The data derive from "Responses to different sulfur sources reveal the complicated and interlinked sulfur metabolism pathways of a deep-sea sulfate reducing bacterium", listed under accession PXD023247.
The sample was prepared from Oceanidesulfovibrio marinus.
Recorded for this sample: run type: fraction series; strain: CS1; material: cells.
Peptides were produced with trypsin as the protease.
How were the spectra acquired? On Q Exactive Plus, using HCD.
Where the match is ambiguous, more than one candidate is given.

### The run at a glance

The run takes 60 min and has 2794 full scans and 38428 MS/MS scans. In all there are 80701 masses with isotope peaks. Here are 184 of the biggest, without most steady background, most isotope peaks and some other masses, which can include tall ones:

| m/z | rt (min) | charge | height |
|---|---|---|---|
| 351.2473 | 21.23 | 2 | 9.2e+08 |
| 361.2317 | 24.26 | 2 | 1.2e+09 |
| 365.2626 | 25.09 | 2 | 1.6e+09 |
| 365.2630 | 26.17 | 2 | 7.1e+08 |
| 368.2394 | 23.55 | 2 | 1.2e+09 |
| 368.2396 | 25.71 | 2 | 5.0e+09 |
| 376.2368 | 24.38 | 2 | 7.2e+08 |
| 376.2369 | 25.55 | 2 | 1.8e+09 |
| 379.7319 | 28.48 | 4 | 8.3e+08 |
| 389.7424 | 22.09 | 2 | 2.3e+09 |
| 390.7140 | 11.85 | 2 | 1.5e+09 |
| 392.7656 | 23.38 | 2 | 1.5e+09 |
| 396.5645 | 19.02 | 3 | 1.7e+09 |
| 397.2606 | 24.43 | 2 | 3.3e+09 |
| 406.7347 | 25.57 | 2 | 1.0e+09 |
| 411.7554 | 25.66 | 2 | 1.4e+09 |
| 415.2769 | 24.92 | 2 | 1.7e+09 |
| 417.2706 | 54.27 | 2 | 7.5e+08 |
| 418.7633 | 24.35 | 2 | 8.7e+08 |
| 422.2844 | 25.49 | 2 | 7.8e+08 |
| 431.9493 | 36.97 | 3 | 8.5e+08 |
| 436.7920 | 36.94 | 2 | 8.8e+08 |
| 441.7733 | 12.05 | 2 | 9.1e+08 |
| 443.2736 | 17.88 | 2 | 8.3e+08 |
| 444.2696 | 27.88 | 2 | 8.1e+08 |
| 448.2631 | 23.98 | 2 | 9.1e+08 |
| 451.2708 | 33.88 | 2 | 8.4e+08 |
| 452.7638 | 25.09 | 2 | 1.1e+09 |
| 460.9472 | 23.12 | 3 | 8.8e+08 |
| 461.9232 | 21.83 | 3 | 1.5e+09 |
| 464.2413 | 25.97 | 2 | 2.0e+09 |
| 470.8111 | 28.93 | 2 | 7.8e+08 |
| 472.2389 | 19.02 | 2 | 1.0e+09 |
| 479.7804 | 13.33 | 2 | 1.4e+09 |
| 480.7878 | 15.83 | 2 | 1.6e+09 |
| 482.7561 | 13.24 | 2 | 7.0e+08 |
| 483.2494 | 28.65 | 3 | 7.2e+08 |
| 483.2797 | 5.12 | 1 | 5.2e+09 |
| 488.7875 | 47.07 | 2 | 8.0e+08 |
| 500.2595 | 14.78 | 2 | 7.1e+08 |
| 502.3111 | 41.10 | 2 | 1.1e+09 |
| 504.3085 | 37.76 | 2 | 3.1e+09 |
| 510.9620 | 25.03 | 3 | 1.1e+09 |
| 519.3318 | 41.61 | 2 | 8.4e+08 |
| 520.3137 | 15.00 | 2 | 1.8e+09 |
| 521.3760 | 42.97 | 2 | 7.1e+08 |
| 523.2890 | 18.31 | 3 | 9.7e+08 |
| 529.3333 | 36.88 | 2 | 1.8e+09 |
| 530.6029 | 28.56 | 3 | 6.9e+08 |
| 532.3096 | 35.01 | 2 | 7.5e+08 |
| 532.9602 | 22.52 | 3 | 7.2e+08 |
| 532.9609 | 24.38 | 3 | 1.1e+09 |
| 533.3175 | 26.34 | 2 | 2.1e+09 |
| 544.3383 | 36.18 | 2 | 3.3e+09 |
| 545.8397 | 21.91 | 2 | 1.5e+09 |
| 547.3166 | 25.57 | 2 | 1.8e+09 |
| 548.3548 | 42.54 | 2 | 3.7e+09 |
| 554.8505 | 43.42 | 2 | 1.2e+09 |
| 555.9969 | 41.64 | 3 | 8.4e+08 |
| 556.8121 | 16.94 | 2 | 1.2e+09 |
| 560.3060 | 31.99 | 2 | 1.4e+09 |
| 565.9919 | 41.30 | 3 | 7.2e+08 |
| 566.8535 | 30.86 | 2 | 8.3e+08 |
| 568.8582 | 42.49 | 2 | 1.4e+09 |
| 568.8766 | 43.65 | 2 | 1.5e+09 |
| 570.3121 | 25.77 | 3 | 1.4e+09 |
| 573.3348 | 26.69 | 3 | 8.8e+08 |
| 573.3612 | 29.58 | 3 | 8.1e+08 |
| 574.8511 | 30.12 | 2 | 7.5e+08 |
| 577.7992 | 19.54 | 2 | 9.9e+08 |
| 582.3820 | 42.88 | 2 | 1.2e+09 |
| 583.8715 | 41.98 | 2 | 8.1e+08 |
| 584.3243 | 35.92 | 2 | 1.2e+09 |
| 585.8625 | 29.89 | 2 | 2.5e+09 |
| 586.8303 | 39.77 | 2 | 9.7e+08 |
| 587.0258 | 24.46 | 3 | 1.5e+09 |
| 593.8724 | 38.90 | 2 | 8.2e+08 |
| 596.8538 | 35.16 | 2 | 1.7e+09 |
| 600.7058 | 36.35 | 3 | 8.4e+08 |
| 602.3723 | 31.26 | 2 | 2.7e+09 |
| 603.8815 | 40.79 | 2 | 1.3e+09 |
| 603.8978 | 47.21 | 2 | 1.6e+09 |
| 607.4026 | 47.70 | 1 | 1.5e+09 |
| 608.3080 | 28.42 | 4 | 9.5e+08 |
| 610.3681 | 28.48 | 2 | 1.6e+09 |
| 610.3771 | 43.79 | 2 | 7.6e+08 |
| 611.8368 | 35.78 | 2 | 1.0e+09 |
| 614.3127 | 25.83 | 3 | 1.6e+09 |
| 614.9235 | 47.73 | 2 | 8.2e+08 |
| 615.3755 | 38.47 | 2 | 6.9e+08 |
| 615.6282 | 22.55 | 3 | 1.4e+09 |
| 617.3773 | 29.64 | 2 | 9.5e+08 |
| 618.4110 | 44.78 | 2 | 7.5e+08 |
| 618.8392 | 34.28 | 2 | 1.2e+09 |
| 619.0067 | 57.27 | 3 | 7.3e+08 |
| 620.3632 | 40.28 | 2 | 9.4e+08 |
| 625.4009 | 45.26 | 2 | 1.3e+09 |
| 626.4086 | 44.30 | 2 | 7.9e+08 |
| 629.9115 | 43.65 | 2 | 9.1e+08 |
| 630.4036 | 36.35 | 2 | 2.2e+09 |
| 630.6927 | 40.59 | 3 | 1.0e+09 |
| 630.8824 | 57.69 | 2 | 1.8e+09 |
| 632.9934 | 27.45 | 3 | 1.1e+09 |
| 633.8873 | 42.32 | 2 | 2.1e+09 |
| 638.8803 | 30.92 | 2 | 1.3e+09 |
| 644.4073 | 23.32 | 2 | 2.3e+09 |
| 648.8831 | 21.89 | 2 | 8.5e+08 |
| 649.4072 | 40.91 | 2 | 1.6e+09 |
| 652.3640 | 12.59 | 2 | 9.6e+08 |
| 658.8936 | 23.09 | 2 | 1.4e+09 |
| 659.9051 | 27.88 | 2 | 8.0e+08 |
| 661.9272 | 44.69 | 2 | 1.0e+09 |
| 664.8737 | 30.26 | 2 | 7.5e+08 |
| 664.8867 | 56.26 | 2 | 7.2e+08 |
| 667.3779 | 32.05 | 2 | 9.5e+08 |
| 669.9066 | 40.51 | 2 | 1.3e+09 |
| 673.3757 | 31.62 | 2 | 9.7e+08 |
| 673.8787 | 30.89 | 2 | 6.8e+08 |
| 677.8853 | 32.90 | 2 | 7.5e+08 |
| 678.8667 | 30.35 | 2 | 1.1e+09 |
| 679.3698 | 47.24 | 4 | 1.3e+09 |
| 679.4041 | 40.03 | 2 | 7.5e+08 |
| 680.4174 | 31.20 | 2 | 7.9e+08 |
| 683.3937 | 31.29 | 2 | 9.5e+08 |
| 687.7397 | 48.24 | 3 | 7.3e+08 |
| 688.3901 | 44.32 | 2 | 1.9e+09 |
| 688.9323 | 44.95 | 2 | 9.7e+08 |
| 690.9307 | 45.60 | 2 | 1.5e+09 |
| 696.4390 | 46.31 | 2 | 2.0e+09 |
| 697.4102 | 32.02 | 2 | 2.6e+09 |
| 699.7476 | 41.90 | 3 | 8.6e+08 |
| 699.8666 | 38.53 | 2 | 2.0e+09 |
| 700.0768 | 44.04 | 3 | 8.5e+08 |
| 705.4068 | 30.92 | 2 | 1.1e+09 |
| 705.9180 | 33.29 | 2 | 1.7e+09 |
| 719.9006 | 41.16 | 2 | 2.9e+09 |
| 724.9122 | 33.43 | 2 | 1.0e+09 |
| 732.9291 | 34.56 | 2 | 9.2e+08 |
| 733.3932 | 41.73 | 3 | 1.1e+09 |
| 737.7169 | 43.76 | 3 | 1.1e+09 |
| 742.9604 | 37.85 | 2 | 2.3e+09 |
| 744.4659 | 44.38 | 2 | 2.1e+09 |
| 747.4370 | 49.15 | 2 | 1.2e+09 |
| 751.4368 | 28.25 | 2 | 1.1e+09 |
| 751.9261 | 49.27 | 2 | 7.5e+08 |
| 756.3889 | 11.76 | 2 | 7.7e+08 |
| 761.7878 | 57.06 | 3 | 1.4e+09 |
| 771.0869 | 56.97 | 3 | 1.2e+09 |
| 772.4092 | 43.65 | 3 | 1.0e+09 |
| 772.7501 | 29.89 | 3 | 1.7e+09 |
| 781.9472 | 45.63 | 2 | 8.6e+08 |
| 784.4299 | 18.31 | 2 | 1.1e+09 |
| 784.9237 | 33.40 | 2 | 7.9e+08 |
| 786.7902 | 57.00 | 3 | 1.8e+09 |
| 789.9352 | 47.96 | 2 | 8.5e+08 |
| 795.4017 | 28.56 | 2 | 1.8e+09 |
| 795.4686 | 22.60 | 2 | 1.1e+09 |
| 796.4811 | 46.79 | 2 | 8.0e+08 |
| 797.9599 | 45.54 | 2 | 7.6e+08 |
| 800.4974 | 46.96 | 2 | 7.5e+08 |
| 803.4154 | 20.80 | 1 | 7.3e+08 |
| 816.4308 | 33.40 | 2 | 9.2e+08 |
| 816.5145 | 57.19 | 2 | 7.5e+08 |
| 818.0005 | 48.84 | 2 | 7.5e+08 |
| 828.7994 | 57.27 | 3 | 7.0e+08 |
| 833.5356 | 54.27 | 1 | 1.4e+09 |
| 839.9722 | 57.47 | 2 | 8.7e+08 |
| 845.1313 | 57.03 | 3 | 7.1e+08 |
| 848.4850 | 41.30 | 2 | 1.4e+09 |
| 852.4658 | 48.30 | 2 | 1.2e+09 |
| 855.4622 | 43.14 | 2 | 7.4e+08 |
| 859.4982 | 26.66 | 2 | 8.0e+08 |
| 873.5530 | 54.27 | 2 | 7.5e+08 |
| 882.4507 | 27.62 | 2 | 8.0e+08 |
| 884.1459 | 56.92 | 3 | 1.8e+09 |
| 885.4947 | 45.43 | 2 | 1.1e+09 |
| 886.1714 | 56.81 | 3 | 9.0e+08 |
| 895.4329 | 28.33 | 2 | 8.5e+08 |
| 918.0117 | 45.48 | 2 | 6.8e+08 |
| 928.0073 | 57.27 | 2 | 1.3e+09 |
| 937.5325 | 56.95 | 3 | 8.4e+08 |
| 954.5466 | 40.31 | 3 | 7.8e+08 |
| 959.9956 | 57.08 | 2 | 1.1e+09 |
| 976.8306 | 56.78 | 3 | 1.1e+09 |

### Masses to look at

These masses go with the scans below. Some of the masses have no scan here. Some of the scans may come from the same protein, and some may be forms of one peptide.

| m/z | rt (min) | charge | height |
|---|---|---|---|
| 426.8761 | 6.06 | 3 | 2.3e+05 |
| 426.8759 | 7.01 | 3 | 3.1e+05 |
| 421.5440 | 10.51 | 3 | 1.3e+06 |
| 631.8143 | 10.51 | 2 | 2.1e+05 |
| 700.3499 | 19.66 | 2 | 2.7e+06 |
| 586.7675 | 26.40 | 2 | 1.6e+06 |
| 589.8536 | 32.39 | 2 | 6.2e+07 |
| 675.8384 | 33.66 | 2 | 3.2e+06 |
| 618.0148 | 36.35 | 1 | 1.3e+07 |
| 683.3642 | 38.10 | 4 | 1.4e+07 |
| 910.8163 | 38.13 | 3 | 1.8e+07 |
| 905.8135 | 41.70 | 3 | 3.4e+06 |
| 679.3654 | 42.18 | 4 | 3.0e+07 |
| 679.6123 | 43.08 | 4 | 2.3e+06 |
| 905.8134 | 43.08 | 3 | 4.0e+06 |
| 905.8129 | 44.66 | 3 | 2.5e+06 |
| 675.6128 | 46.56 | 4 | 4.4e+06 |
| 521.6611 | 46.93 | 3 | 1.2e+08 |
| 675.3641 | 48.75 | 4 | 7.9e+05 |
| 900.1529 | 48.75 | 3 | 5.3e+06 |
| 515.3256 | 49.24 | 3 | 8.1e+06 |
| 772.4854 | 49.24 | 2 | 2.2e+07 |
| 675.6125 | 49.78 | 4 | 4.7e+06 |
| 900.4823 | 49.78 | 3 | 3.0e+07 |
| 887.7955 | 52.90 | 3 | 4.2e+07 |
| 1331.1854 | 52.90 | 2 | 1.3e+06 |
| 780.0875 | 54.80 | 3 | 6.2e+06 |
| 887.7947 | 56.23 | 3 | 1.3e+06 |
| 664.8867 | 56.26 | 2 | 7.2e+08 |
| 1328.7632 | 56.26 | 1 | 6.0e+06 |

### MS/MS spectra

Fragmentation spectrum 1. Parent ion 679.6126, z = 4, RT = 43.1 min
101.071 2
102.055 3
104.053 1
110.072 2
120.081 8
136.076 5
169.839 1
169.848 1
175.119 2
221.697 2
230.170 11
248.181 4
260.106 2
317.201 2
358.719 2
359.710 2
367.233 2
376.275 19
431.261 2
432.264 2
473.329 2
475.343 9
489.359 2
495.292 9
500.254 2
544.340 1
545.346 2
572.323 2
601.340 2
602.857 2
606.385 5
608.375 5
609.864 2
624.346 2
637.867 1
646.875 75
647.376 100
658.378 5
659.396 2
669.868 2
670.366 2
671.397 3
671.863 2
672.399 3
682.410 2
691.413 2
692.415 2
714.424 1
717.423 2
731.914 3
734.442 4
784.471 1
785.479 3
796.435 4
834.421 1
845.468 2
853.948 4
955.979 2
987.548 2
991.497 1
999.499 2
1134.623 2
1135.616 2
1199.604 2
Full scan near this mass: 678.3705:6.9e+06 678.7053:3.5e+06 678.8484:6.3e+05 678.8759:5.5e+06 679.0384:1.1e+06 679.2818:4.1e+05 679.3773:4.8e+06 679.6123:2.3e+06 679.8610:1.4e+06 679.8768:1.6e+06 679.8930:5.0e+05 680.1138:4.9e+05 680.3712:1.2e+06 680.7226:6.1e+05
Peptide: [+229.1629]-EIELEDK[+229.1629]FEN[+0.9840]M[+15.9949]GAQMVK[+229.1629] (98%)
Source protein: Chaperonin GroEL (groL, A0A6P1ZMB9)
Fragment assignments:
ion	m/z
Q immonium	101.07
E immonium	102.06
M immonium	104.05
F immonium	120.08
whole tag	230.17
y1	376.28
y2	475.34
b3	601.34
y3	606.39
b7++	658.38
b4	714.42
y4-NH3	717.42
b8++	731.91
y4	734.44
b9++	796.44
y6-NH3	845.47
b10++	853.95
b12++	955.98
b13++	991.50

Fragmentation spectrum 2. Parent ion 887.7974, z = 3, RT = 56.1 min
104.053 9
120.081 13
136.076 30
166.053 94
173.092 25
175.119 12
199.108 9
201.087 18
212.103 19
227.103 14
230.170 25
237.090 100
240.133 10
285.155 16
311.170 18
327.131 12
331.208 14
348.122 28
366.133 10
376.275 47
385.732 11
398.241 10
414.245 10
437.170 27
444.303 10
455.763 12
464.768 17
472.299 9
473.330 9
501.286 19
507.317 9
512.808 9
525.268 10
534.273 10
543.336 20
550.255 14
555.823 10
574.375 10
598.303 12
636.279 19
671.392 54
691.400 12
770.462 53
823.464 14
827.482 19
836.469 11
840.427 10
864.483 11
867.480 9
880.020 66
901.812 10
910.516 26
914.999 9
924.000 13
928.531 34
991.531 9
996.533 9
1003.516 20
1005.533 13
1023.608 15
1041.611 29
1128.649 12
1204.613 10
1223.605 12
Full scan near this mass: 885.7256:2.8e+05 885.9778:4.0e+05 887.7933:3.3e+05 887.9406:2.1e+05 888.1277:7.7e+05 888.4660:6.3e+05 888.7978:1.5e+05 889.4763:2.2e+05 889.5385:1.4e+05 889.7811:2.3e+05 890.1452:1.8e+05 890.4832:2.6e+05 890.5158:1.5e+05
Peptide: [+229.1629]-EIAQVGTISANNDATIGNIIAEAM[+15.9949] (99%)
Source protein: Chaperonin GroEL (groL, A0A6P1ZMB9)
Fragment assignments:
ion	m/z
M immonium	104.05
y1	166.05
y2-CH4SO	173.09
AE internal	201.09
whole tag	230.17
y2	237.09
QVG internal	285.16
y3-H2O	348.12
y3	366.13
IGNI internal	398.24
y4	437.17
a2	444.30
b2	472.30
b3	543.34
y5	550.26
b4	671.39
b5	770.46
b6	827.48
b7-H2O	910.52
b7	928.53
b8-H2O	1023.61
b8	1041.61
b9	1128.65

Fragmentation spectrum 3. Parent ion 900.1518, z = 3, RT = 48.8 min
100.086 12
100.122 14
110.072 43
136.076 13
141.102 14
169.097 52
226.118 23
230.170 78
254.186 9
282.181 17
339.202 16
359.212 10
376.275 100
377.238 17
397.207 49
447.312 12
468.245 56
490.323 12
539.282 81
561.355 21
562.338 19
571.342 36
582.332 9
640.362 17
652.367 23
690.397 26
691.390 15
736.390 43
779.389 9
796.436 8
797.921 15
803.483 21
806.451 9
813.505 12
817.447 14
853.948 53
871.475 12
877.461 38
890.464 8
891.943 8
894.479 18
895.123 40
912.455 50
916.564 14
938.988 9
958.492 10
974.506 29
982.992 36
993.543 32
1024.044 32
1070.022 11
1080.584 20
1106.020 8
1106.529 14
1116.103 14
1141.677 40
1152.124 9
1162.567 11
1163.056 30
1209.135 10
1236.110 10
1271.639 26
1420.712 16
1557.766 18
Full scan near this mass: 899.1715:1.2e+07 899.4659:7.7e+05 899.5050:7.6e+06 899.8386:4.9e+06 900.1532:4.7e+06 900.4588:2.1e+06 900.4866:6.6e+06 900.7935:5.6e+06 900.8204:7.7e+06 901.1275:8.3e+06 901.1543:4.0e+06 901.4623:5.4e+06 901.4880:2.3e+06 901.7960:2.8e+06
Peptide: [+229.1629]-EIELEDK[+229.1629]FENMGAQMVK[+229.1629] (90%)
Source protein: Chaperonin GroEL (groL, A0A6P1ZMB9)
Fragment assignments:
ion	m/z
whole tag	230.17
b1	359.21
y1	376.28
b9++	796.44
parent-NH3+++	894.48
b6	958.49
y7	993.54
Likely co-fragmented peptide: [+229.1629]-FLMDGEK[+229.1629]WENDWEADK[+229.1629] (3+, m/z 900.79): b2 490.32, y3 562.34, b4 736.39, y5 877.46, y7 1106.53

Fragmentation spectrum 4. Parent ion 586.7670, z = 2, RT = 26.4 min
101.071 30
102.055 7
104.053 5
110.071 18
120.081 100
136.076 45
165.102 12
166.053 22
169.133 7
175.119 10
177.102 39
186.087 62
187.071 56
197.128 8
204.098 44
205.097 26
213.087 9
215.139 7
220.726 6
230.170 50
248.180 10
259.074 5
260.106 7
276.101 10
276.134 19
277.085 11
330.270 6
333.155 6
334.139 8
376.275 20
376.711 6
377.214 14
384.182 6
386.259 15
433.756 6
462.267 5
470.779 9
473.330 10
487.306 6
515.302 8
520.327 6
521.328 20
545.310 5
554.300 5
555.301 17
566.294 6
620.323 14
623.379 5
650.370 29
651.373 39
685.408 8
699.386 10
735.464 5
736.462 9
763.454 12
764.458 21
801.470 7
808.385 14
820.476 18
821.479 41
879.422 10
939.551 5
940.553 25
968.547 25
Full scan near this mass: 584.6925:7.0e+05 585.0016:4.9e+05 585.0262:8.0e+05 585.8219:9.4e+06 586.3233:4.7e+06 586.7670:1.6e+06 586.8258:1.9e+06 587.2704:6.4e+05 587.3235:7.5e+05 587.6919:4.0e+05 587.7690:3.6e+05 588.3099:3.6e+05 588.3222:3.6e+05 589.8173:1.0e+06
Peptide: [+229.1629]-FENMGAQM[+15.9949] (55%); alternatively anything else (45%)
Source protein: Chaperonin GroEL (groL, A0A6P1ZMB9), if the peptide is right
Fragment assignments:
ion	m/z
Q immonium	101.07
E immonium	102.06
M immonium	104.05
F immonium	120.08
y1	166.05
whole tag	230.17
y2-H2O	276.10
y2-NH3	277.09
b3	620.32
b5	808.39
b6	879.42

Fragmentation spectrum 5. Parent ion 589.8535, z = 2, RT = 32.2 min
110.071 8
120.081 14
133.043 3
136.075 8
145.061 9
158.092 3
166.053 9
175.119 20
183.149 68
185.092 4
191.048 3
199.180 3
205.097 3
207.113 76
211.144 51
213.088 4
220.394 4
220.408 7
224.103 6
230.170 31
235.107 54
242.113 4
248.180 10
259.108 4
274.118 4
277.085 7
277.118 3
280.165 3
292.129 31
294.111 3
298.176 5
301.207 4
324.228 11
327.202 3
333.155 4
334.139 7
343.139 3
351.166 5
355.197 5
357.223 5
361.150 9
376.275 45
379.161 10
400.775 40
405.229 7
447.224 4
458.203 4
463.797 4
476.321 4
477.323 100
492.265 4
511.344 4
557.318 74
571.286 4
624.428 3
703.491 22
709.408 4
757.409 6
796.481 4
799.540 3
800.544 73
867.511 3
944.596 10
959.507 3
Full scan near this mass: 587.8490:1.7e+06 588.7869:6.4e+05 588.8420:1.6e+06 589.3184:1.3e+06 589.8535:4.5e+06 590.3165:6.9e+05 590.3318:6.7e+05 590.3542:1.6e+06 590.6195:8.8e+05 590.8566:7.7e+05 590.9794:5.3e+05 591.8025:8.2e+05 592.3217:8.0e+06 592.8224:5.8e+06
Peptide: SFGSPIITK[+229.1629] (99%)
Source protein: Chaperonin GroEL (groL, A0A6P1ZMB9)
Fragment assignments:
ion	m/z
F immonium	120.08
GS internal	145.06
PI-CO internal	183.15
SP internal	185.09
FG internal	205.10
a2	207.11
PI internal	211.14
GSP-H2O internal	224.10
whole tag	230.17
b2	235.11
GSP internal	242.11
b3-H2O	274.12
SPI-H2O internal	280.17
b3	292.13
SPI internal	298.18
PII internal	324.23
a4	351.17
GSPI internal	355.20
b4-H2O	361.15
y1	376.28
b4	379.16
y5++	400.78
b5-H2O	458.20
y7-H2O++	463.80
y2	477.32
b6-H2O	571.29
y4	703.49
y5	800.54
y7	944.60

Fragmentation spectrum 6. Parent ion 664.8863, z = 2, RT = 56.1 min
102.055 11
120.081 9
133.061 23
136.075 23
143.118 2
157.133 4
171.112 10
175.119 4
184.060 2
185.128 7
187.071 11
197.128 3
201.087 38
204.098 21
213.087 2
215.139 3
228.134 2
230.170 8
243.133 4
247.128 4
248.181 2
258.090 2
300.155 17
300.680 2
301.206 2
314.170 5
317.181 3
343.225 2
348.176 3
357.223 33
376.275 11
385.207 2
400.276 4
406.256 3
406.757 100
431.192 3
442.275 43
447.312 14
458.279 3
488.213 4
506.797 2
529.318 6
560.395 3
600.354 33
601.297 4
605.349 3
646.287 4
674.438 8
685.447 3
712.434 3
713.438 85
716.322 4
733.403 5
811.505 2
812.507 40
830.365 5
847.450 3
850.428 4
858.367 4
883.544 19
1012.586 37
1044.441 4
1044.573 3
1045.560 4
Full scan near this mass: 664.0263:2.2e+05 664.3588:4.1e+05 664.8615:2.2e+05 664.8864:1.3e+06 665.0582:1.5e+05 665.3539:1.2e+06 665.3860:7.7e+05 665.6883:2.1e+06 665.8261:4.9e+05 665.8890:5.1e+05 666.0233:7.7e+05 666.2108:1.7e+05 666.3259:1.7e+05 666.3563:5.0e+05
Peptide: [+229.1629]-AVEAIVAELAN (99%)
Source protein: Chaperonin GroEL (groL, A0A6P1ZMB9)
Fragment assignments:
ion	m/z
E immonium	102.06
y1	133.06
VA-CO internal	143.12
AI-CO internal	157.13
VA internal	171.11
AI internal	185.13
y2-NH3	187.07
EA internal	201.09
y2	204.10
EL-CO internal	215.14
whole tag	230.17
EL internal	243.13
y3-NH3	300.16
b1	301.21
EAI internal	314.17
y3	317.18
AELA internal	385.21
b2	400.28
b3	529.32
b4	600.35
a5	685.45
b5	713.44
b6	812.51
b7	883.54
b8	1012.59

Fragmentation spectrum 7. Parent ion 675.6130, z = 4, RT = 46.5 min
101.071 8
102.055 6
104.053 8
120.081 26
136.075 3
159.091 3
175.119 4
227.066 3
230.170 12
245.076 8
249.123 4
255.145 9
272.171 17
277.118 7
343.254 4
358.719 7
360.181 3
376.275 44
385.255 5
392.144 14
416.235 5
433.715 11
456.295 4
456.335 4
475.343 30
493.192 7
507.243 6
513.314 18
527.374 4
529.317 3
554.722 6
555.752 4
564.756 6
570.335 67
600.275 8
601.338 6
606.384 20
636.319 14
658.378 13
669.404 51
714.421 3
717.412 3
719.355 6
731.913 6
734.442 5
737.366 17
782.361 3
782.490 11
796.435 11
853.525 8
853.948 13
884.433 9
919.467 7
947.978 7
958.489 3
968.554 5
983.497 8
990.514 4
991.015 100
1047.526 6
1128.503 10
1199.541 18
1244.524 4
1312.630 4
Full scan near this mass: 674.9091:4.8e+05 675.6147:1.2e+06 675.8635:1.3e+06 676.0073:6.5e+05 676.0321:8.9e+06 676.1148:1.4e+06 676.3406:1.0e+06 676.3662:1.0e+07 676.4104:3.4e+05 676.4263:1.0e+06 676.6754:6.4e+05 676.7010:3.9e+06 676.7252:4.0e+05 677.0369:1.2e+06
Relative to scan 3, this peptide measures about 0.99 Da heavier. Recurring here: scan 3's b6, b9++ and y1.
Peptide: [+229.1629]-EIELEDK[+229.1629]FEN[+0.9840]MGAQMVK[+229.1629] (98%)
Source protein: Chaperonin GroEL (groL, A0A6P1ZMB9)
Fragment assignments:
ion	m/z
Q immonium	101.07
E immonium	102.06
M immonium	104.05
F immonium	120.08
whole tag	230.17
y1	376.28
FEN[+0.9840] internal	392.14
y2	475.34
b3	601.34
y3	606.38
b7++	658.38
b4	714.42
y4-NH3	717.41
b8++	731.91
y4	734.44
b9++	796.44
b10++	853.95
b11++	919.47
b12++	947.98
b6	958.49
b13++	983.50
b14++	1047.53

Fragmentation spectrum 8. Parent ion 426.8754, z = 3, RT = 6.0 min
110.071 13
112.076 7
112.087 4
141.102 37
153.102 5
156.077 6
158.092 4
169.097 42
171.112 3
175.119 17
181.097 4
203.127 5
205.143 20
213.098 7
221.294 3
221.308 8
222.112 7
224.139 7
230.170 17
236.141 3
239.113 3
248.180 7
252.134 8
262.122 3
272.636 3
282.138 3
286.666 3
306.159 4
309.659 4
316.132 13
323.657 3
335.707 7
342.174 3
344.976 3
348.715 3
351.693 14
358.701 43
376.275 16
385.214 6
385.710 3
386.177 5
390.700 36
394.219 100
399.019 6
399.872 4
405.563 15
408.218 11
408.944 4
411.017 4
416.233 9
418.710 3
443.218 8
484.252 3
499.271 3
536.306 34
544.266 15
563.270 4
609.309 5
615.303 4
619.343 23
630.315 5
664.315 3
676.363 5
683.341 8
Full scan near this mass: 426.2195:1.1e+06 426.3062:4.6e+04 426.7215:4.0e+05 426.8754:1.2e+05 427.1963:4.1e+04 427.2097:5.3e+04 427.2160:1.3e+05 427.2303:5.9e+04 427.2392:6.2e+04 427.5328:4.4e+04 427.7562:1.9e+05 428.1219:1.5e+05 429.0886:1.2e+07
Peptide: [+229.1629]-EGM[+15.9949]TATHMR (90%)
Source protein: Flagellar motor protein MotB (DQK91_13275, A0A6P1ZF66)
Fragment assignments:
ion	m/z
H immonium	110.07
R-NH3 immonium	112.09
y1-NH3	158.09
y1	175.12
y3++	222.11
whole tag	230.17
y4++	272.64
y2	306.16
b2	416.23
y3	443.22
b3-CH4SO	499.27
y4	544.27
b3	563.27
y5	615.30
b4	664.32

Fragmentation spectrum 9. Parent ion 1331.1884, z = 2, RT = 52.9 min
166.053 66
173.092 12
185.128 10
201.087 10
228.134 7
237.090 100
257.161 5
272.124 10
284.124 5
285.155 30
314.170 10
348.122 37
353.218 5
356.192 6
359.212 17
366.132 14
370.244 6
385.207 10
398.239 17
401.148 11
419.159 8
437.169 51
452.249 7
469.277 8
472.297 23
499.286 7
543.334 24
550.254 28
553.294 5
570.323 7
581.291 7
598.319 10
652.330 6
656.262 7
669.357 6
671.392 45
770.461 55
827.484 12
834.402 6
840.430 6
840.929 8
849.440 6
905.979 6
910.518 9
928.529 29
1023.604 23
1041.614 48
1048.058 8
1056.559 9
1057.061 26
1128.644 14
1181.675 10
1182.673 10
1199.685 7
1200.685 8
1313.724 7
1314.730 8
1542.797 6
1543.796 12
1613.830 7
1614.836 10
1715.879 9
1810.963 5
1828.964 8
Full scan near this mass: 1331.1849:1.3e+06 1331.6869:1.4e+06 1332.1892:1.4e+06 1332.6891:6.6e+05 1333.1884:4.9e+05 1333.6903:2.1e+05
Same neutral mass as scan 2, at another charge, but 3 min earlier. Recurring here: that scan's b7, b8, b9, y1, y2, y3, y4 and y5.
Peptide: [+229.1629]-EIAQVGTISANNDATIGNIIAEAM[+15.9949] (99%)
Source protein: Chaperonin GroEL (groL, A0A6P1ZMB9)
Fragment assignments:
ion	m/z
y1	166.05
y2-CH4SO	173.09
IA internal	185.13
AE internal	201.09
QV internal	228.13
y2	237.09
AEA internal	272.12
QVG internal	285.16
IAE internal	314.17
y3-H2O	348.12
AQVG internal	356.19
b1	359.21
y3	366.13
IAEA internal	385.21
IGNI internal	398.24
y4-H2O	419.16
y4	437.17
b2	472.30
b3	543.33
y5	550.25
b4	671.39
b5	770.46
b6	827.48
y8	834.40
b7-H2O	910.52
b7	928.53
b8-H2O	1023.60
b8	1041.61
b9	1128.64
b10-H2O	1181.68
b10-H2O isotope	1182.67
b10	1199.69
b10 isotope	1200.69
b11	1313.72
b11 isotope	1314.73
b13	1542.80
b14	1613.83
b14 isotope	1614.84

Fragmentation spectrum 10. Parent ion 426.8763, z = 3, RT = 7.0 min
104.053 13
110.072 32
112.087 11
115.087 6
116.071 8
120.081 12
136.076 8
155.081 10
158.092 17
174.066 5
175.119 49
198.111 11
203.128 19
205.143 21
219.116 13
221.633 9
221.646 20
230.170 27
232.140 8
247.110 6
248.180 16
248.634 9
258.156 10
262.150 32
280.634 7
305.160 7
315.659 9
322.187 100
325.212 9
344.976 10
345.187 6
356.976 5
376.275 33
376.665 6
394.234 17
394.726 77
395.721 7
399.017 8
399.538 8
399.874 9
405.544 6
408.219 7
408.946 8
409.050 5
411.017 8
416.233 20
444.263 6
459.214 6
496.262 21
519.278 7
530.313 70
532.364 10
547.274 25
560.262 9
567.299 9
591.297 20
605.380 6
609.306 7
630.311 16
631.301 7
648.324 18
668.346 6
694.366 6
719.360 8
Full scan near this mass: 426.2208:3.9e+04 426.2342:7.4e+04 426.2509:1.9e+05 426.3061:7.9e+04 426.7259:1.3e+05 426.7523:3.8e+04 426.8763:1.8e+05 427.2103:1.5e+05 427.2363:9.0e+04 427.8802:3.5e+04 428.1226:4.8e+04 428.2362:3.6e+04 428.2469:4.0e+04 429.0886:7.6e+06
Peptide: [+229.1629]-EGMTATHM[+15.9949]R (99%)
Source protein: Flagellar motor protein MotB (DQK91_13275, A0A6P1ZF66)
Fragment assignments:
ion	m/z
M immonium	104.05
H immonium	110.07
R-NH3 immonium	112.09
y1-NH3	158.09
y1	175.12
whole tag	230.17
y4-CH4SO++	248.63
y2-CH4SO	258.16
y4++	280.63
parent-CH4SO+++	405.54
b2	416.23
y3	459.21
y4-CH4SO	496.26
a3	519.28
b3	547.27
y4	560.26
y5-CH4SO	567.30
b4-H2O	630.31
y5	631.30
b4	648.32
y6-CH4SO	668.35
b5	719.36

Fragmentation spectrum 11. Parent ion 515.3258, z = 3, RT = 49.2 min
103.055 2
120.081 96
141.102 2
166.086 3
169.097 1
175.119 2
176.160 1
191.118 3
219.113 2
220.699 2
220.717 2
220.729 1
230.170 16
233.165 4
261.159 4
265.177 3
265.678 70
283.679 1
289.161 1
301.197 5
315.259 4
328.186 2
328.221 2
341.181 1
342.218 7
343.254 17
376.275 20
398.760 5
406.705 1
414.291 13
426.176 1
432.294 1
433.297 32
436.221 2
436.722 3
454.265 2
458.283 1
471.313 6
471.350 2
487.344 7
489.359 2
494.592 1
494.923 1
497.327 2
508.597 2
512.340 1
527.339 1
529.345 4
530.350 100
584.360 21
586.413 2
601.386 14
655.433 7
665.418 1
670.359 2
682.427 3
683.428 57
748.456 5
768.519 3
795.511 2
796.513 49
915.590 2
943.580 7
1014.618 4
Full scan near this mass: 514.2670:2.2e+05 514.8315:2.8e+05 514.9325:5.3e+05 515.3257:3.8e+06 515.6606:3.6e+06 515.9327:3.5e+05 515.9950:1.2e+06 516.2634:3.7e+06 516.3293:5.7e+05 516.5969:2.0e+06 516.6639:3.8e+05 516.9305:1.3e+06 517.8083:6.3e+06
Peptide: [+229.1629]-LPSGVLFAPGK[+229.1629] (99%)
Source protein: Flagellar motor protein MotB (DQK91_13275, A0A6P1ZF66)
Fragment assignments:
ion	m/z
F immonium	120.08
AP-CO internal	141.10
AP internal	169.10
FA-CO internal	191.12
FA internal	219.11
whole tag	230.17
LF-CO internal	233.17
LF internal	261.16
y3++	265.68
y4++	301.20
a1	315.26
PSGV internal	341.18
b1	343.25
y1	376.28
y2	433.30
PSGVL internal	454.27
y3-H2O	512.34
b3	527.34
y3	530.35
b4	584.36
y4	601.39
a5	655.43
b5-H2O	665.42
b5	683.43
y5	748.46
a6	768.52
b6	796.51
a7	915.59
b7	943.58
b8	1014.62

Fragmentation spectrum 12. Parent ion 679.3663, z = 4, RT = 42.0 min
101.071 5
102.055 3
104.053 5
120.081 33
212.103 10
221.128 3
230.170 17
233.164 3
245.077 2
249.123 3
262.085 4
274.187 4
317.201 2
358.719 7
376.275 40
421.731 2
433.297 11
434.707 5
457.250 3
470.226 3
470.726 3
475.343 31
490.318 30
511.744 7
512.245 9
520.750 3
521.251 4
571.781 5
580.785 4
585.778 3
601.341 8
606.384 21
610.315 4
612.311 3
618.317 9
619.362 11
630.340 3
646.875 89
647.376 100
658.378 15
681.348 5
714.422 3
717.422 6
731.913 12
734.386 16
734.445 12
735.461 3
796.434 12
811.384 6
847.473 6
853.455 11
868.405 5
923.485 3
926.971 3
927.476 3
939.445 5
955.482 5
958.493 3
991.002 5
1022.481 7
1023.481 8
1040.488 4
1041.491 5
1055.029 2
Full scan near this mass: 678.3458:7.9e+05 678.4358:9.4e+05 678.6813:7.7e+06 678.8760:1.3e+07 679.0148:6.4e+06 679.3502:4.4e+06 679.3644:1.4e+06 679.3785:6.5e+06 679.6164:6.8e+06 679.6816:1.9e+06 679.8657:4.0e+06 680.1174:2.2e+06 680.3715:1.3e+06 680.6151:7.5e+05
Against scan 1, the neutral mass is about 0.99 Da lighter. The peaks in common include that scan's b4, b7++, b8++, b9++, y1, y2, y3 and y4. Shifted by that mass, divided by the ion's charge: scan 1's b10++ to 853.46, b12++ to 955.48, b13++ to 991.00.
Peptide: [+229.1629]-EIELEDK[+229.1629]FENM[+15.9949]GAQMVK[+229.1629] (99%)
Source protein: Chaperonin GroEL (groL, A0A6P1ZMB9)
Fragment assignments:
ion	m/z
Q immonium	101.07
E immonium	102.06
M immonium	104.05
F immonium	120.08
whole tag	230.17
y1	376.28
y2	475.34
b3	601.34
y3	606.38
b7++	658.38
b4	714.42
y4-NH3	717.42
b8++	731.91
y4	734.45
b9++	796.43
b10++	853.46
b11++	926.97
b11++ isotope	927.48
b12++	955.48
b6	958.49
b13++	991.00
b14++	1055.03
Likely co-fragmented peptide: [+229.1629]-YSEAMGATFLDEGGK[+229.1629] (3+, m/z 678.68): y2 433.30, y3 490.32, y4 619.36, y5 734.39, b5 811.38, y6 847.47, b6 868.41, b7 939.45, b8 1040.49

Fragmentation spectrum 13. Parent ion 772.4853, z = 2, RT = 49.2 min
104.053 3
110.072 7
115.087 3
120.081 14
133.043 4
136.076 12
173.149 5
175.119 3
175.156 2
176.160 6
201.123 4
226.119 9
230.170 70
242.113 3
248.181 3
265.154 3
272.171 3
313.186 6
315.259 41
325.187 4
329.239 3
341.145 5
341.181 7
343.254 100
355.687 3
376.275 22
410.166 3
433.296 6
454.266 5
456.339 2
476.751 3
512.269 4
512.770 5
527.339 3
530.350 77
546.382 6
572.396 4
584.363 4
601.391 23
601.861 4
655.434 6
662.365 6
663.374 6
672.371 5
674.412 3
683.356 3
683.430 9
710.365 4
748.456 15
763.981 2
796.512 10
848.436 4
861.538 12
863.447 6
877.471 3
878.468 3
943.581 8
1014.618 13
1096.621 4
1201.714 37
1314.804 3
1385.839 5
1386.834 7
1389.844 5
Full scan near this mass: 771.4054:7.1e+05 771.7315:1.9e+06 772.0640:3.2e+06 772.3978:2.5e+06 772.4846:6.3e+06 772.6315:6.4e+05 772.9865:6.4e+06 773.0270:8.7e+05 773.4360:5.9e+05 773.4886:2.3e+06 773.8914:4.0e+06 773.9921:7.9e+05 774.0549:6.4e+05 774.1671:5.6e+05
Same neutral mass as scan 11, at another charge and at about the same time. Shared peaks include that scan's b6, b7, b8, y1, y2, y3, y4 and y5.
Peptide: [+229.1629]-LPSGVLFAPGK[+229.1629] (99%)
Source protein: Flagellar motor protein MotB (DQK91_13275, A0A6P1ZF66)
Fragment assignments:
ion	m/z
F immonium	120.08
APG internal	226.12
whole tag	230.17
PSG internal	242.11
a1	315.26
PSGV internal	341.18
b1	343.25
y1	376.28
y2	433.30
PSGVL internal	454.27
b3	527.34
y3	530.35
b4	584.36
y4	601.39
a5	655.43
b5	683.43
y5	748.46
b6	796.51
y6	861.54
b7	943.58
b8	1014.62
y10	1201.71

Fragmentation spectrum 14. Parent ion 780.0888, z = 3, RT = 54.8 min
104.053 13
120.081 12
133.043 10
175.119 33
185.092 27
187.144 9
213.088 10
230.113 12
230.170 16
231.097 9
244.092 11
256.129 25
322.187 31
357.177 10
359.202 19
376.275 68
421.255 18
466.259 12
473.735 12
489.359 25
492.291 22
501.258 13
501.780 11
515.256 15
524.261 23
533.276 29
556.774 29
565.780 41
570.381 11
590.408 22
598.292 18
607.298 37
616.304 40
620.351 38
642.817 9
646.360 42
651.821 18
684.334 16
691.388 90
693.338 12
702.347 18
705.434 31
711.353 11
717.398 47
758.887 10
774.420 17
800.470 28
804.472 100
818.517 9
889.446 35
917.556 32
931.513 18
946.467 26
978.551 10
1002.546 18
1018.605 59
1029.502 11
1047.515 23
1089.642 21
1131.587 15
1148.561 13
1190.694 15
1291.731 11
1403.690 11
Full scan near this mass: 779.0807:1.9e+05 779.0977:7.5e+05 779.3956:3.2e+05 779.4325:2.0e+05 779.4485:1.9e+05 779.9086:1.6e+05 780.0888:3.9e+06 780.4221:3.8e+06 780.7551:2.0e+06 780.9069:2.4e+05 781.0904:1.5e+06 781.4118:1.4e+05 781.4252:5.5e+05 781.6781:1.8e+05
Peptide: [+229.1629]-TSDIAGDGTTTATILAQAVFR (99%)
Source protein: Chaperonin GroEL (groL, A0A6P1ZMB9)
Fragment assignments:
ion	m/z
F immonium	120.08
y1	175.12
whole tag	230.17
AGD internal	244.09
y2	322.19
DIAG internal	357.18
y3	421.26
y4	492.29
b3	533.28
y5	620.35
b4	646.36
y6	691.39
b5	717.40
b6	774.42
y7	804.47
b7	889.45
y8	917.56
b8	946.47
y9	1018.61
b9-H2O	1029.50
b9	1047.52
y10	1089.64
b10	1148.56
y11	1190.69
y12	1291.73
b13-H2O	1403.69
Likely co-fragmented peptide: [+229.1629]-NLLTEMAETEC[+57.0215]LDTLK[+229.1629] (3+, m/z 780.41): y1 376.28, y2 489.36, b3 570.38, y3 590.41, y4 705.43, b5 800.47, y5 818.52, b6 931.51, y6 978.55, b7 1002.55, b8 1131.59

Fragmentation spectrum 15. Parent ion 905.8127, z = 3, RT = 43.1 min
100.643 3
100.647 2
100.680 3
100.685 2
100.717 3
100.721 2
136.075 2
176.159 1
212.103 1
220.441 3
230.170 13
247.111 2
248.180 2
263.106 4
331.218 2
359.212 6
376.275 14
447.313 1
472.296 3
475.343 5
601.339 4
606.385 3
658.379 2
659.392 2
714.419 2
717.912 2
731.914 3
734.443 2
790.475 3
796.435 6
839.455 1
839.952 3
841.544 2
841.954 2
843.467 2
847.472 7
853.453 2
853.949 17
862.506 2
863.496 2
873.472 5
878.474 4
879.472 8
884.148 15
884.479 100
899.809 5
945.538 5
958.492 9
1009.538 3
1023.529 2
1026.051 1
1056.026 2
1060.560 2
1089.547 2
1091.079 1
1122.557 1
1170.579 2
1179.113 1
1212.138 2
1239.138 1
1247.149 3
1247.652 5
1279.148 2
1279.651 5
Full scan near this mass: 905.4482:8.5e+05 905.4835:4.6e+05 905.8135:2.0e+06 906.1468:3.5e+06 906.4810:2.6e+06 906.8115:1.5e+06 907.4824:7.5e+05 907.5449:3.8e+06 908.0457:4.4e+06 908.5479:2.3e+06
Same neutral mass as scan 1, in a different charge state and at about the same time. The peaks in common include scan 1's b7++, b8++, b9++, b10++, y1, y2, y3 and y4.
Peptide: [+229.1629]-EIELEDK[+229.1629]FEN[+0.9840]M[+15.9949]GAQMVK[+229.1629] (99%)
Source protein: Chaperonin GroEL (groL, A0A6P1ZMB9)
Fragment assignments:
ion	m/z
whole tag	230.17
a1	331.22
b1	359.21
y1	376.28
b2	472.30
y2	475.34
b3	601.34
y3	606.39
b7++	658.38
b4	714.42
b8++	731.91
y4	734.44
b9++	796.44
b5	843.47
y11-CH4SO++	847.47
b10++	853.95
y6	862.51
y11++	879.47
parent-CH4SO+++	884.48
parent-H2O+++	899.81
y7-CH4SO	945.54
b6	958.49
y7	1009.54
y8-CH4SO	1060.56
b16++	1170.58
y16++	1179.11

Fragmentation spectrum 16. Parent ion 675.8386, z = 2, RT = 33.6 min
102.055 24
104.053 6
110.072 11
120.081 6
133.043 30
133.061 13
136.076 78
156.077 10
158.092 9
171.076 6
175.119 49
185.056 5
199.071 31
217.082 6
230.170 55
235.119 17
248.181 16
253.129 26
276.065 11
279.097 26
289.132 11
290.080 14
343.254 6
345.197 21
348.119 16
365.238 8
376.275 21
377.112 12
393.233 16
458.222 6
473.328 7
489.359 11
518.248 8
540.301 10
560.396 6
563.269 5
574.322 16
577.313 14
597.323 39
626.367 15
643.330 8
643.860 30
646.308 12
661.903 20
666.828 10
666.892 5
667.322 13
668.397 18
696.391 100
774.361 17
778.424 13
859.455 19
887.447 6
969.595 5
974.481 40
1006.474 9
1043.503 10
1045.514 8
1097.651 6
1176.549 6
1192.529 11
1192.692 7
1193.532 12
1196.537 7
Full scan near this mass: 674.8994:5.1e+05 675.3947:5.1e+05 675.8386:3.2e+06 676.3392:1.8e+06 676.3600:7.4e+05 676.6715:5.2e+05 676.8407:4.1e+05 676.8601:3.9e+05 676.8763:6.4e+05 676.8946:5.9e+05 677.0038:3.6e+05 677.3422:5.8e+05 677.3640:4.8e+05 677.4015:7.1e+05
Peptide: [+229.1629]-DNWELSAMR (99%)
Source protein: Flagellar motor protein MotB (DQK91_13275, A0A6P1ZF66)
Fragment assignments:
ion	m/z
E immonium	102.06
M immonium	104.05
y1-NH3	158.09
y1	175.12
whole tag	230.17
y2-NH3	289.13
b1	345.20
y5	577.31
parent-H2O++	666.83
parent-NH3++	667.32
b4	774.36
a5	859.46
b5	887.45
b6	974.48
y8	1006.47
b7	1045.51
b8	1176.55

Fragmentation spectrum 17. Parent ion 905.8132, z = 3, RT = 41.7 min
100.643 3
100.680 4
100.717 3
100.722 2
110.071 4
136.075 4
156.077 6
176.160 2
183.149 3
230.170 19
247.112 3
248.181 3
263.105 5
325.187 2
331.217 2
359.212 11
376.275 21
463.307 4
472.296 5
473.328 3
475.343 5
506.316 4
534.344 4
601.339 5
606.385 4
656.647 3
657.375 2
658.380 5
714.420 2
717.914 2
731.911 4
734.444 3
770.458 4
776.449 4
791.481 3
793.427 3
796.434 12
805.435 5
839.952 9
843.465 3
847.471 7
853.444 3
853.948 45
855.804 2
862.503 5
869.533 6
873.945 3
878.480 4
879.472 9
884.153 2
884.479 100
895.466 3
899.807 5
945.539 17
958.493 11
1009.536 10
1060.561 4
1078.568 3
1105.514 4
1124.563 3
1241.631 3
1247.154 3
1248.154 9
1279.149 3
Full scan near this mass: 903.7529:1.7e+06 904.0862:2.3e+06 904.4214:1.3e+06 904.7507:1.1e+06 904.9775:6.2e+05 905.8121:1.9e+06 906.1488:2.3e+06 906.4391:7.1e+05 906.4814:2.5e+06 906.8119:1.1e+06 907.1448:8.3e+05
The same precursor as scan 15. Recurring here: that scan's b10++, y1, y2, y3, y4, y6, y7 and y11++.
Peptide: [+229.1629]-EIELEDK[+229.1629]FEN[+0.9840]M[+15.9949]GAQMVK[+229.1629] (99%)
Source protein: Chaperonin GroEL (groL, A0A6P1ZMB9)
Fragment assignments:
ion	m/z
whole tag	230.17
a1	331.22
b1	359.21
y1	376.28
b2	472.30
y2	475.34
b3	601.34
y3	606.39
b7++	658.38
b4	714.42
b8++	731.91
y4	734.44
b9++	796.43
b5	843.47
y11-CH4SO++	847.47
b10++	853.95
y6	862.50
y11++	879.47
parent-CH4SO+++	884.48
parent-H2O+++	899.81
y7-CH4SO	945.54
b6	958.49
y7	1009.54
y8-CH4SO	1060.56
y8	1124.56

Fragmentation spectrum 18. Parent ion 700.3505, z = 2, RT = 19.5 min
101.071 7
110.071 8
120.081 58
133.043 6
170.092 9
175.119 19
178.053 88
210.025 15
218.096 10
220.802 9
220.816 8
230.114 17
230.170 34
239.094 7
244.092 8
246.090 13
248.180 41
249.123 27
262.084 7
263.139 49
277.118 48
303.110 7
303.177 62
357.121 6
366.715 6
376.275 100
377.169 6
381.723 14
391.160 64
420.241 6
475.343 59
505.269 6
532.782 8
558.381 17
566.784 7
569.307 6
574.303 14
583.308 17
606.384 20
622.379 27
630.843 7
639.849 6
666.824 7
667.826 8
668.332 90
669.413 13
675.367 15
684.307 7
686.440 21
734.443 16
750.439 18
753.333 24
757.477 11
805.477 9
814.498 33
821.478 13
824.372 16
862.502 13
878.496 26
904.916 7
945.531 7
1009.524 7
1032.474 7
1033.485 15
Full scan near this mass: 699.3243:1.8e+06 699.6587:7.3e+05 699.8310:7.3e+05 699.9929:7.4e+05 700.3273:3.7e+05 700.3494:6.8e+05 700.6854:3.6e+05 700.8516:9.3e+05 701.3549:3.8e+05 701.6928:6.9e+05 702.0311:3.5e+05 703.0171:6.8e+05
Peptide: FENMGAQM[+15.9949]VK[+229.1629] (55%); alternatively FENM[+15.9949]GAQMVK[+229.1629] (45%)
The fragments leave the site open.
Source protein: Chaperonin GroEL (groL, A0A6P1ZMB9)
Fragment assignments, assuming the first:
ion	m/z
Q immonium	101.07
F immonium	120.08
whole tag	230.17
a2	249.12
b2	277.12
NMG internal	303.11
y1	376.28
b3	391.16
y2	475.34
y7++	505.27
y3-CH4SO	558.38
y3	622.38
y4-CH4SO	686.44
y4	750.44
y5-CH4SO	757.48
y6-CH4SO	814.50
y5	821.48
y6	878.50
y7-CH4SO	945.53

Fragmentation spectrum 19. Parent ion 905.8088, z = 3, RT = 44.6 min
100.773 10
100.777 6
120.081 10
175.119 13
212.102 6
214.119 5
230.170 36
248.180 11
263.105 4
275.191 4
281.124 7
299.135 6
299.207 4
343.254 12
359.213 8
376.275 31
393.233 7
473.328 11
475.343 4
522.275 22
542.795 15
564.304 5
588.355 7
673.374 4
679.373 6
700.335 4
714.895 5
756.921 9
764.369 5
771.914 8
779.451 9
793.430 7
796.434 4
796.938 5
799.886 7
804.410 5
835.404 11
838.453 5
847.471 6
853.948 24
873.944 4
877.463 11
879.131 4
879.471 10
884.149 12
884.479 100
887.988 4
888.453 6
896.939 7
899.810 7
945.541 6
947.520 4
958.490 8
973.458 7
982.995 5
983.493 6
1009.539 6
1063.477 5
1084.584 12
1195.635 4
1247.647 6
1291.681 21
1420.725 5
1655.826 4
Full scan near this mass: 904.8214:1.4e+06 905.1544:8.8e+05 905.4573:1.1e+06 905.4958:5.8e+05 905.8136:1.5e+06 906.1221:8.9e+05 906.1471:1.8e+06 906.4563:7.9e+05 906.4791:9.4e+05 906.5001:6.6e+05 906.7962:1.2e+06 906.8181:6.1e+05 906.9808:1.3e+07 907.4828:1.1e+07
Same precursor as scan 15, but 2 min later. A modification may sit on another residue here, which would move the fragments between the two sites. Shared peaks include that scan's b1, b6, b9++, b10++, y1, y2, y7 and y11++.
Peptide: [+229.1629]-EIELEDK[+229.1629]FEN[+0.9840]MGAQM[+15.9949]VK[+229.1629] (55%); alternatively anything else (45%)
Source protein: Chaperonin GroEL (groL, A0A6P1ZMB9), if the peptide is right
Fragment assignments:
ion	m/z
F immonium	120.08
whole tag	230.17
b1	359.21
y1	376.28
y2	475.34
b9++	796.43
b9++ isotope	796.94
y11-CH4SO++	847.47
b10++	853.95
y11++	879.47
parent-CH4SO+++	884.48
parent-H2O+++	899.81
y7-CH4SO	945.54
b6	958.49
b13++	983.49
y7	1009.54

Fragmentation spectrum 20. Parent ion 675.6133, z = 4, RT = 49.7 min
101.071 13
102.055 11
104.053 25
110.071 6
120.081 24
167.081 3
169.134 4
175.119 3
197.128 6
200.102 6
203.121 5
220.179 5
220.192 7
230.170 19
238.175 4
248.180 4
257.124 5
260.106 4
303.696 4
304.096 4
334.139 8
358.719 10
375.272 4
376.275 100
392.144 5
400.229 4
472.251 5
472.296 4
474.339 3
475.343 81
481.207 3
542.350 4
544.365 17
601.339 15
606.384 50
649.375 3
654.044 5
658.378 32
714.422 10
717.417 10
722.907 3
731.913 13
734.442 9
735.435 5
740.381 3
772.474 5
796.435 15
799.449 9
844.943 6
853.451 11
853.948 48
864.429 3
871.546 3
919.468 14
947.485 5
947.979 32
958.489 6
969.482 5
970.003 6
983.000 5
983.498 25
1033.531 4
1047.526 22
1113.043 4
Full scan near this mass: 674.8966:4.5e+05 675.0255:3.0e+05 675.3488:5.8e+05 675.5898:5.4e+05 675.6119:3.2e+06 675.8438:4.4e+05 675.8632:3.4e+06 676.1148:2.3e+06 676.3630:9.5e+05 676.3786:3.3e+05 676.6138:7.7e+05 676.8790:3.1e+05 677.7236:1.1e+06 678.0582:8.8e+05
Same precursor as scan 7, but 3 min later. The peaks in common include that scan's b11++, b12++, b13++, b14++, y1, y2, y3 and y4.
Peptide: [+229.1629]-EIELEDK[+229.1629]FEN[+0.9840]MGAQMVK[+229.1629] (98%)
Source protein: Chaperonin GroEL (groL, A0A6P1ZMB9)
Fragment assignments:
ion	m/z
Q immonium	101.07
E immonium	102.06
M immonium	104.05
F immonium	120.08
AQ internal	200.10
whole tag	230.17
y2++	238.18
GAQ internal	257.12
QM internal	260.11
y3++	303.70
N[+0.9840]MG internal	304.10
y1	376.28
FEN[+0.9840] internal	392.14
b2	472.30
y2	475.34
b3	601.34
y3	606.38
b7-H2O++	649.38
b7++	658.38
b4	714.42
y4-NH3	717.42
b8-H2O++	722.91
b8++	731.91
y4	734.44
b9++	796.44
b10-H2O++	844.94
b10++	853.95
b11++	919.47
b12++	947.98
b6	958.49
b13++	983.50
b14++	1047.53
b15++	1113.04

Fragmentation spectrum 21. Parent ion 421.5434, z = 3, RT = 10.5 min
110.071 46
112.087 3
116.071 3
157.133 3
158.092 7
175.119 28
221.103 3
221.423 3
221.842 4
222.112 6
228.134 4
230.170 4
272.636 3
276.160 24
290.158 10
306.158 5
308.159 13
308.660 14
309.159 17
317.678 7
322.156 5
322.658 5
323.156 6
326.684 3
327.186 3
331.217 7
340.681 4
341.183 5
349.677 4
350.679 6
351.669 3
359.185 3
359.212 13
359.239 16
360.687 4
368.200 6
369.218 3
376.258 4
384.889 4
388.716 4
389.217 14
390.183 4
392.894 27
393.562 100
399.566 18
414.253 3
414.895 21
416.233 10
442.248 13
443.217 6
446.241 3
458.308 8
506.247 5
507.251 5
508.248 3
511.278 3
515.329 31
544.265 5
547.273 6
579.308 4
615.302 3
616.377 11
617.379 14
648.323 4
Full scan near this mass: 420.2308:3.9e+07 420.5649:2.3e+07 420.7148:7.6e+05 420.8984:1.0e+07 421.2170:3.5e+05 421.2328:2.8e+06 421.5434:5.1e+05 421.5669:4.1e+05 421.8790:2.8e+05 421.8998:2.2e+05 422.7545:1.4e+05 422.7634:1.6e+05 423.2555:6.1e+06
Relative to scan 8, this peptide measures about 16.00 Da lighter. The peaks in common include scan 8's b2, y1, y2, y3, y3++, y4, y4++ and y5. Shifted by that mass: scan 8's b3 to 547.27, b4 to 648.32.
Peptide: [+229.1629]-EGMTATHMR (99%)
Source protein: Flagellar motor protein MotB (DQK91_13275, A0A6P1ZF66)
Fragment assignments:
ion	m/z
H immonium	110.07
R-NH3 immonium	112.09
y1-NH3	158.09
y1	175.12
y3++	222.11
whole tag	230.17
y4++	272.64
y2	306.16
a1	331.22
y6-H2O++	349.68
b1	359.21
b2	416.23
y3	443.22
y4	544.27
b3	547.27
y5	615.30
b4	648.32
Likely co-fragmented peptide: [+229.1629]-EM[+15.9949]HTGVAIR (3+, m/z 420.23): y3 359.24, y4 458.31, b2 506.25, y5 515.33, y6 616.38

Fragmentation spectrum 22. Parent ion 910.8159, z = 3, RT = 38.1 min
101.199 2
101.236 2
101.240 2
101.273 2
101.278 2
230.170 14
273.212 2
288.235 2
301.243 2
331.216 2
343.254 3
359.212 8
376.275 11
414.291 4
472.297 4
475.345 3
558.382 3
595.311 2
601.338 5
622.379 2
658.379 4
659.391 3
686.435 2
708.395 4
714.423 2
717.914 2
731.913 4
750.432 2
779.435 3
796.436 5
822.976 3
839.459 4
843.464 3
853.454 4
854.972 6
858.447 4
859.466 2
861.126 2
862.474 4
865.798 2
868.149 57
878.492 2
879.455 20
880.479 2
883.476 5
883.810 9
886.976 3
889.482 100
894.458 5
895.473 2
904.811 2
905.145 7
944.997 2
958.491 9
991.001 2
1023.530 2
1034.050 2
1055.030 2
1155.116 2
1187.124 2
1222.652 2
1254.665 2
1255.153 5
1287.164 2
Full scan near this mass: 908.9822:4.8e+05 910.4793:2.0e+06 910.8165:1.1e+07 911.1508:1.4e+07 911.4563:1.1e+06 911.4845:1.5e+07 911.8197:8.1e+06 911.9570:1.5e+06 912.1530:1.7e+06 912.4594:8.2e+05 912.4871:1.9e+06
Relative to scan 12, this peptide measures about 15.99 Da heavier. The peaks in common include scan 12's b7++, b8++, b9++, b10++, b13++, b14++, y1 and y2. Shifted by that mass: that scan's y3 to 622.38, y4 to 750.43.
Peptide: [+229.1629]-EIELEDK[+229.1629]FENM[+15.9949]GAQM[+15.9949]VK[+229.1629] (99%)
Source protein: Chaperonin GroEL (groL, A0A6P1ZMB9)
Fragment assignments:
ion	m/z
whole tag	230.17
a1	331.22
b1	359.21
y1	376.28
b2	472.30
y2	475.35
y3-CH4SO	558.38
b3	601.34
y3	622.38
b7++	658.38
y4-CH4SO	686.44
b4	714.42
b8++	731.91
y4	750.43
b9++	796.44
b5	843.46
b10++	853.45
y11-CH4SO++	854.97
y6	878.49
y11++	886.98
parent-CH4SO+++	889.48
parent-H2O+++	904.81
parent-NH3+++	905.15
b6	958.49
b13++	991.00
b14++	1055.03

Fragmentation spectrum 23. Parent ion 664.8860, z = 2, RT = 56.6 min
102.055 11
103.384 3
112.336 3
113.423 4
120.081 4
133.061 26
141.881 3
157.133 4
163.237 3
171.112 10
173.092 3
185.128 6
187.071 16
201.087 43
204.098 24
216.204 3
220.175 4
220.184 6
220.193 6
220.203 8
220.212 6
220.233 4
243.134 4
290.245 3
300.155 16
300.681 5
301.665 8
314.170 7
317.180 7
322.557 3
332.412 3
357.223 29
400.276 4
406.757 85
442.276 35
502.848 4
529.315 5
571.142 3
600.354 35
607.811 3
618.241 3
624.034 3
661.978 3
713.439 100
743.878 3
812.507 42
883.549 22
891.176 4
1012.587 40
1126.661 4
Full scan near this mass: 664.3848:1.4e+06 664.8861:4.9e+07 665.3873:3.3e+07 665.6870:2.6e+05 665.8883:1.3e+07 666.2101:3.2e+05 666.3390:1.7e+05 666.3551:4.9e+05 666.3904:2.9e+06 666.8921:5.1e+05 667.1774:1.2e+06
Same precursor as scan 6. Recurring here: that scan's b4, b5, b6, b7, b8, y1, y2 and y3.
Peptide: [+229.1629]-AVEAIVAELAN (99%)
Source protein: Chaperonin GroEL (groL, A0A6P1ZMB9)
Fragment assignments:
ion	m/z
E immonium	102.06
y1	133.06
AI-CO internal	157.13
VA internal	171.11
EA-CO internal	173.09
AI internal	185.13
y2-NH3	187.07
EA internal	201.09
y2	204.10
EL internal	243.13
y3-NH3	300.16
EAI internal	314.17
y3	317.18
b2	400.28
b3	529.32
b4	600.35
b5	713.44
b6	812.51
b7	883.55
b8	1012.59

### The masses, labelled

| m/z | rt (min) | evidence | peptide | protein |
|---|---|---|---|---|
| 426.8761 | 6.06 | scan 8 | [+229.1629]-EGM[+15.9949]TATHMR | Flagellar motor protein MotB (A0A6P1ZF66) |
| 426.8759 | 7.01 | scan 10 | [+229.1629]-EGMTATHM[+15.9949]R | Flagellar motor protein MotB (A0A6P1ZF66) |
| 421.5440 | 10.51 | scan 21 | [+229.1629]-EGMTATHMR | Flagellar motor protein MotB (A0A6P1ZF66) |
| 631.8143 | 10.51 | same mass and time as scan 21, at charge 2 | [+229.1629]-EGMTATHMR | Flagellar motor protein MotB (A0A6P1ZF66) |
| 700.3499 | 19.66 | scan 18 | FENMGAQM[+15.9949]VK[+229.1629] (site uncertain) | groL |
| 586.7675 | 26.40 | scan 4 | [+229.1629]-FENMGAQM[+15.9949] (uncertain) | groL, if the peptide is right |
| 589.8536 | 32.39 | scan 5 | SFGSPIITK[+229.1629] | groL |
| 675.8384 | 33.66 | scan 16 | [+229.1629]-DNWELSAMR | Flagellar motor protein MotB (A0A6P1ZF66) |
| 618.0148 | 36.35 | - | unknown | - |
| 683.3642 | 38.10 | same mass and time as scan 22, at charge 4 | [+229.1629]-EIELEDK[+229.1629]FENM[+15.9949]GAQM[+15.9949]VK[+229.1629] | groL |
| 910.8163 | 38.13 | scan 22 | [+229.1629]-EIELEDK[+229.1629]FENM[+15.9949]GAQM[+15.9949]VK[+229.1629] | groL |
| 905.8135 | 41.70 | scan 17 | [+229.1629]-EIELEDK[+229.1629]FEN[+0.9840]M[+15.9949]GAQMVK[+229.1629] | groL |
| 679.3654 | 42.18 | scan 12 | [+229.1629]-EIELEDK[+229.1629]FENM[+15.9949]GAQMVK[+229.1629] | groL |
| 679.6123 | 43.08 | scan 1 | [+229.1629]-EIELEDK[+229.1629]FEN[+0.9840]M[+15.9949]GAQMVK[+229.1629] | groL |
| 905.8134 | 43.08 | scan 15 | [+229.1629]-EIELEDK[+229.1629]FEN[+0.9840]M[+15.9949]GAQMVK[+229.1629] | groL |
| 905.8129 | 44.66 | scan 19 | [+229.1629]-EIELEDK[+229.1629]FEN[+0.9840]MGAQM[+15.9949]VK[+229.1629] (uncertain) | groL, if the peptide is right |
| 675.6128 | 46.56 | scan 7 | [+229.1629]-EIELEDK[+229.1629]FEN[+0.9840]MGAQMVK[+229.1629] | groL |
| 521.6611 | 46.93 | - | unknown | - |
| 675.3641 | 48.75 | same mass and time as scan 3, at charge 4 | [+229.1629]-EIELEDK[+229.1629]FENMGAQMVK[+229.1629] | groL |
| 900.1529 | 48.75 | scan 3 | [+229.1629]-EIELEDK[+229.1629]FENMGAQMVK[+229.1629] | groL |
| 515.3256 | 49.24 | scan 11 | [+229.1629]-LPSGVLFAPGK[+229.1629] | Flagellar motor protein MotB (A0A6P1ZF66) |
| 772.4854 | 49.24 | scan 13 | [+229.1629]-LPSGVLFAPGK[+229.1629] | Flagellar motor protein MotB (A0A6P1ZF66) |
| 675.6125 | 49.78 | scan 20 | [+229.1629]-EIELEDK[+229.1629]FEN[+0.9840]MGAQMVK[+229.1629] | groL |
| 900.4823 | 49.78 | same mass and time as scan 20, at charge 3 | [+229.1629]-EIELEDK[+229.1629]FEN[+0.9840]MGAQMVK[+229.1629] | groL |
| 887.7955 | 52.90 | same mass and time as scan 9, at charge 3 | [+229.1629]-EIAQVGTISANNDATIGNIIAEAM[+15.9949] | groL |
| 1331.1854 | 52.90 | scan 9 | [+229.1629]-EIAQVGTISANNDATIGNIIAEAM[+15.9949] | groL |
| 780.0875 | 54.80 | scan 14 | [+229.1629]-TSDIAGDGTTTATILAQAVFR | groL |
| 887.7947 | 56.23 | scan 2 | [+229.1629]-EIAQVGTISANNDATIGNIIAEAM[+15.9949] | groL |
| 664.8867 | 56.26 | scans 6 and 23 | [+229.1629]-AVEAIVAELAN | groL |
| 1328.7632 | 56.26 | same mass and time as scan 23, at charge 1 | [+229.1629]-AVEAIVAELAN | groL |

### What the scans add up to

- Scans 1, 2, 3, 5, 6, 7, 9, 12, 14, 15, 17, 18, 20, 22 and 23: 6 peptides of Chaperonin GroEL (groL, A0A6P1ZMB9). These scans cover residues 42-50, 58-74, 80-100, 122-132 and 142-165 of its 548 residues. Scans 4 and 19 may belong here too.
- Scans 8, 10, 11, 13, 16 and 21: 3 peptides of Flagellar motor protein MotB (DQK91_13275, A0A6P1ZF66). These scans cover residues 35-43, 98-108 and 153-161 of its 216 residues.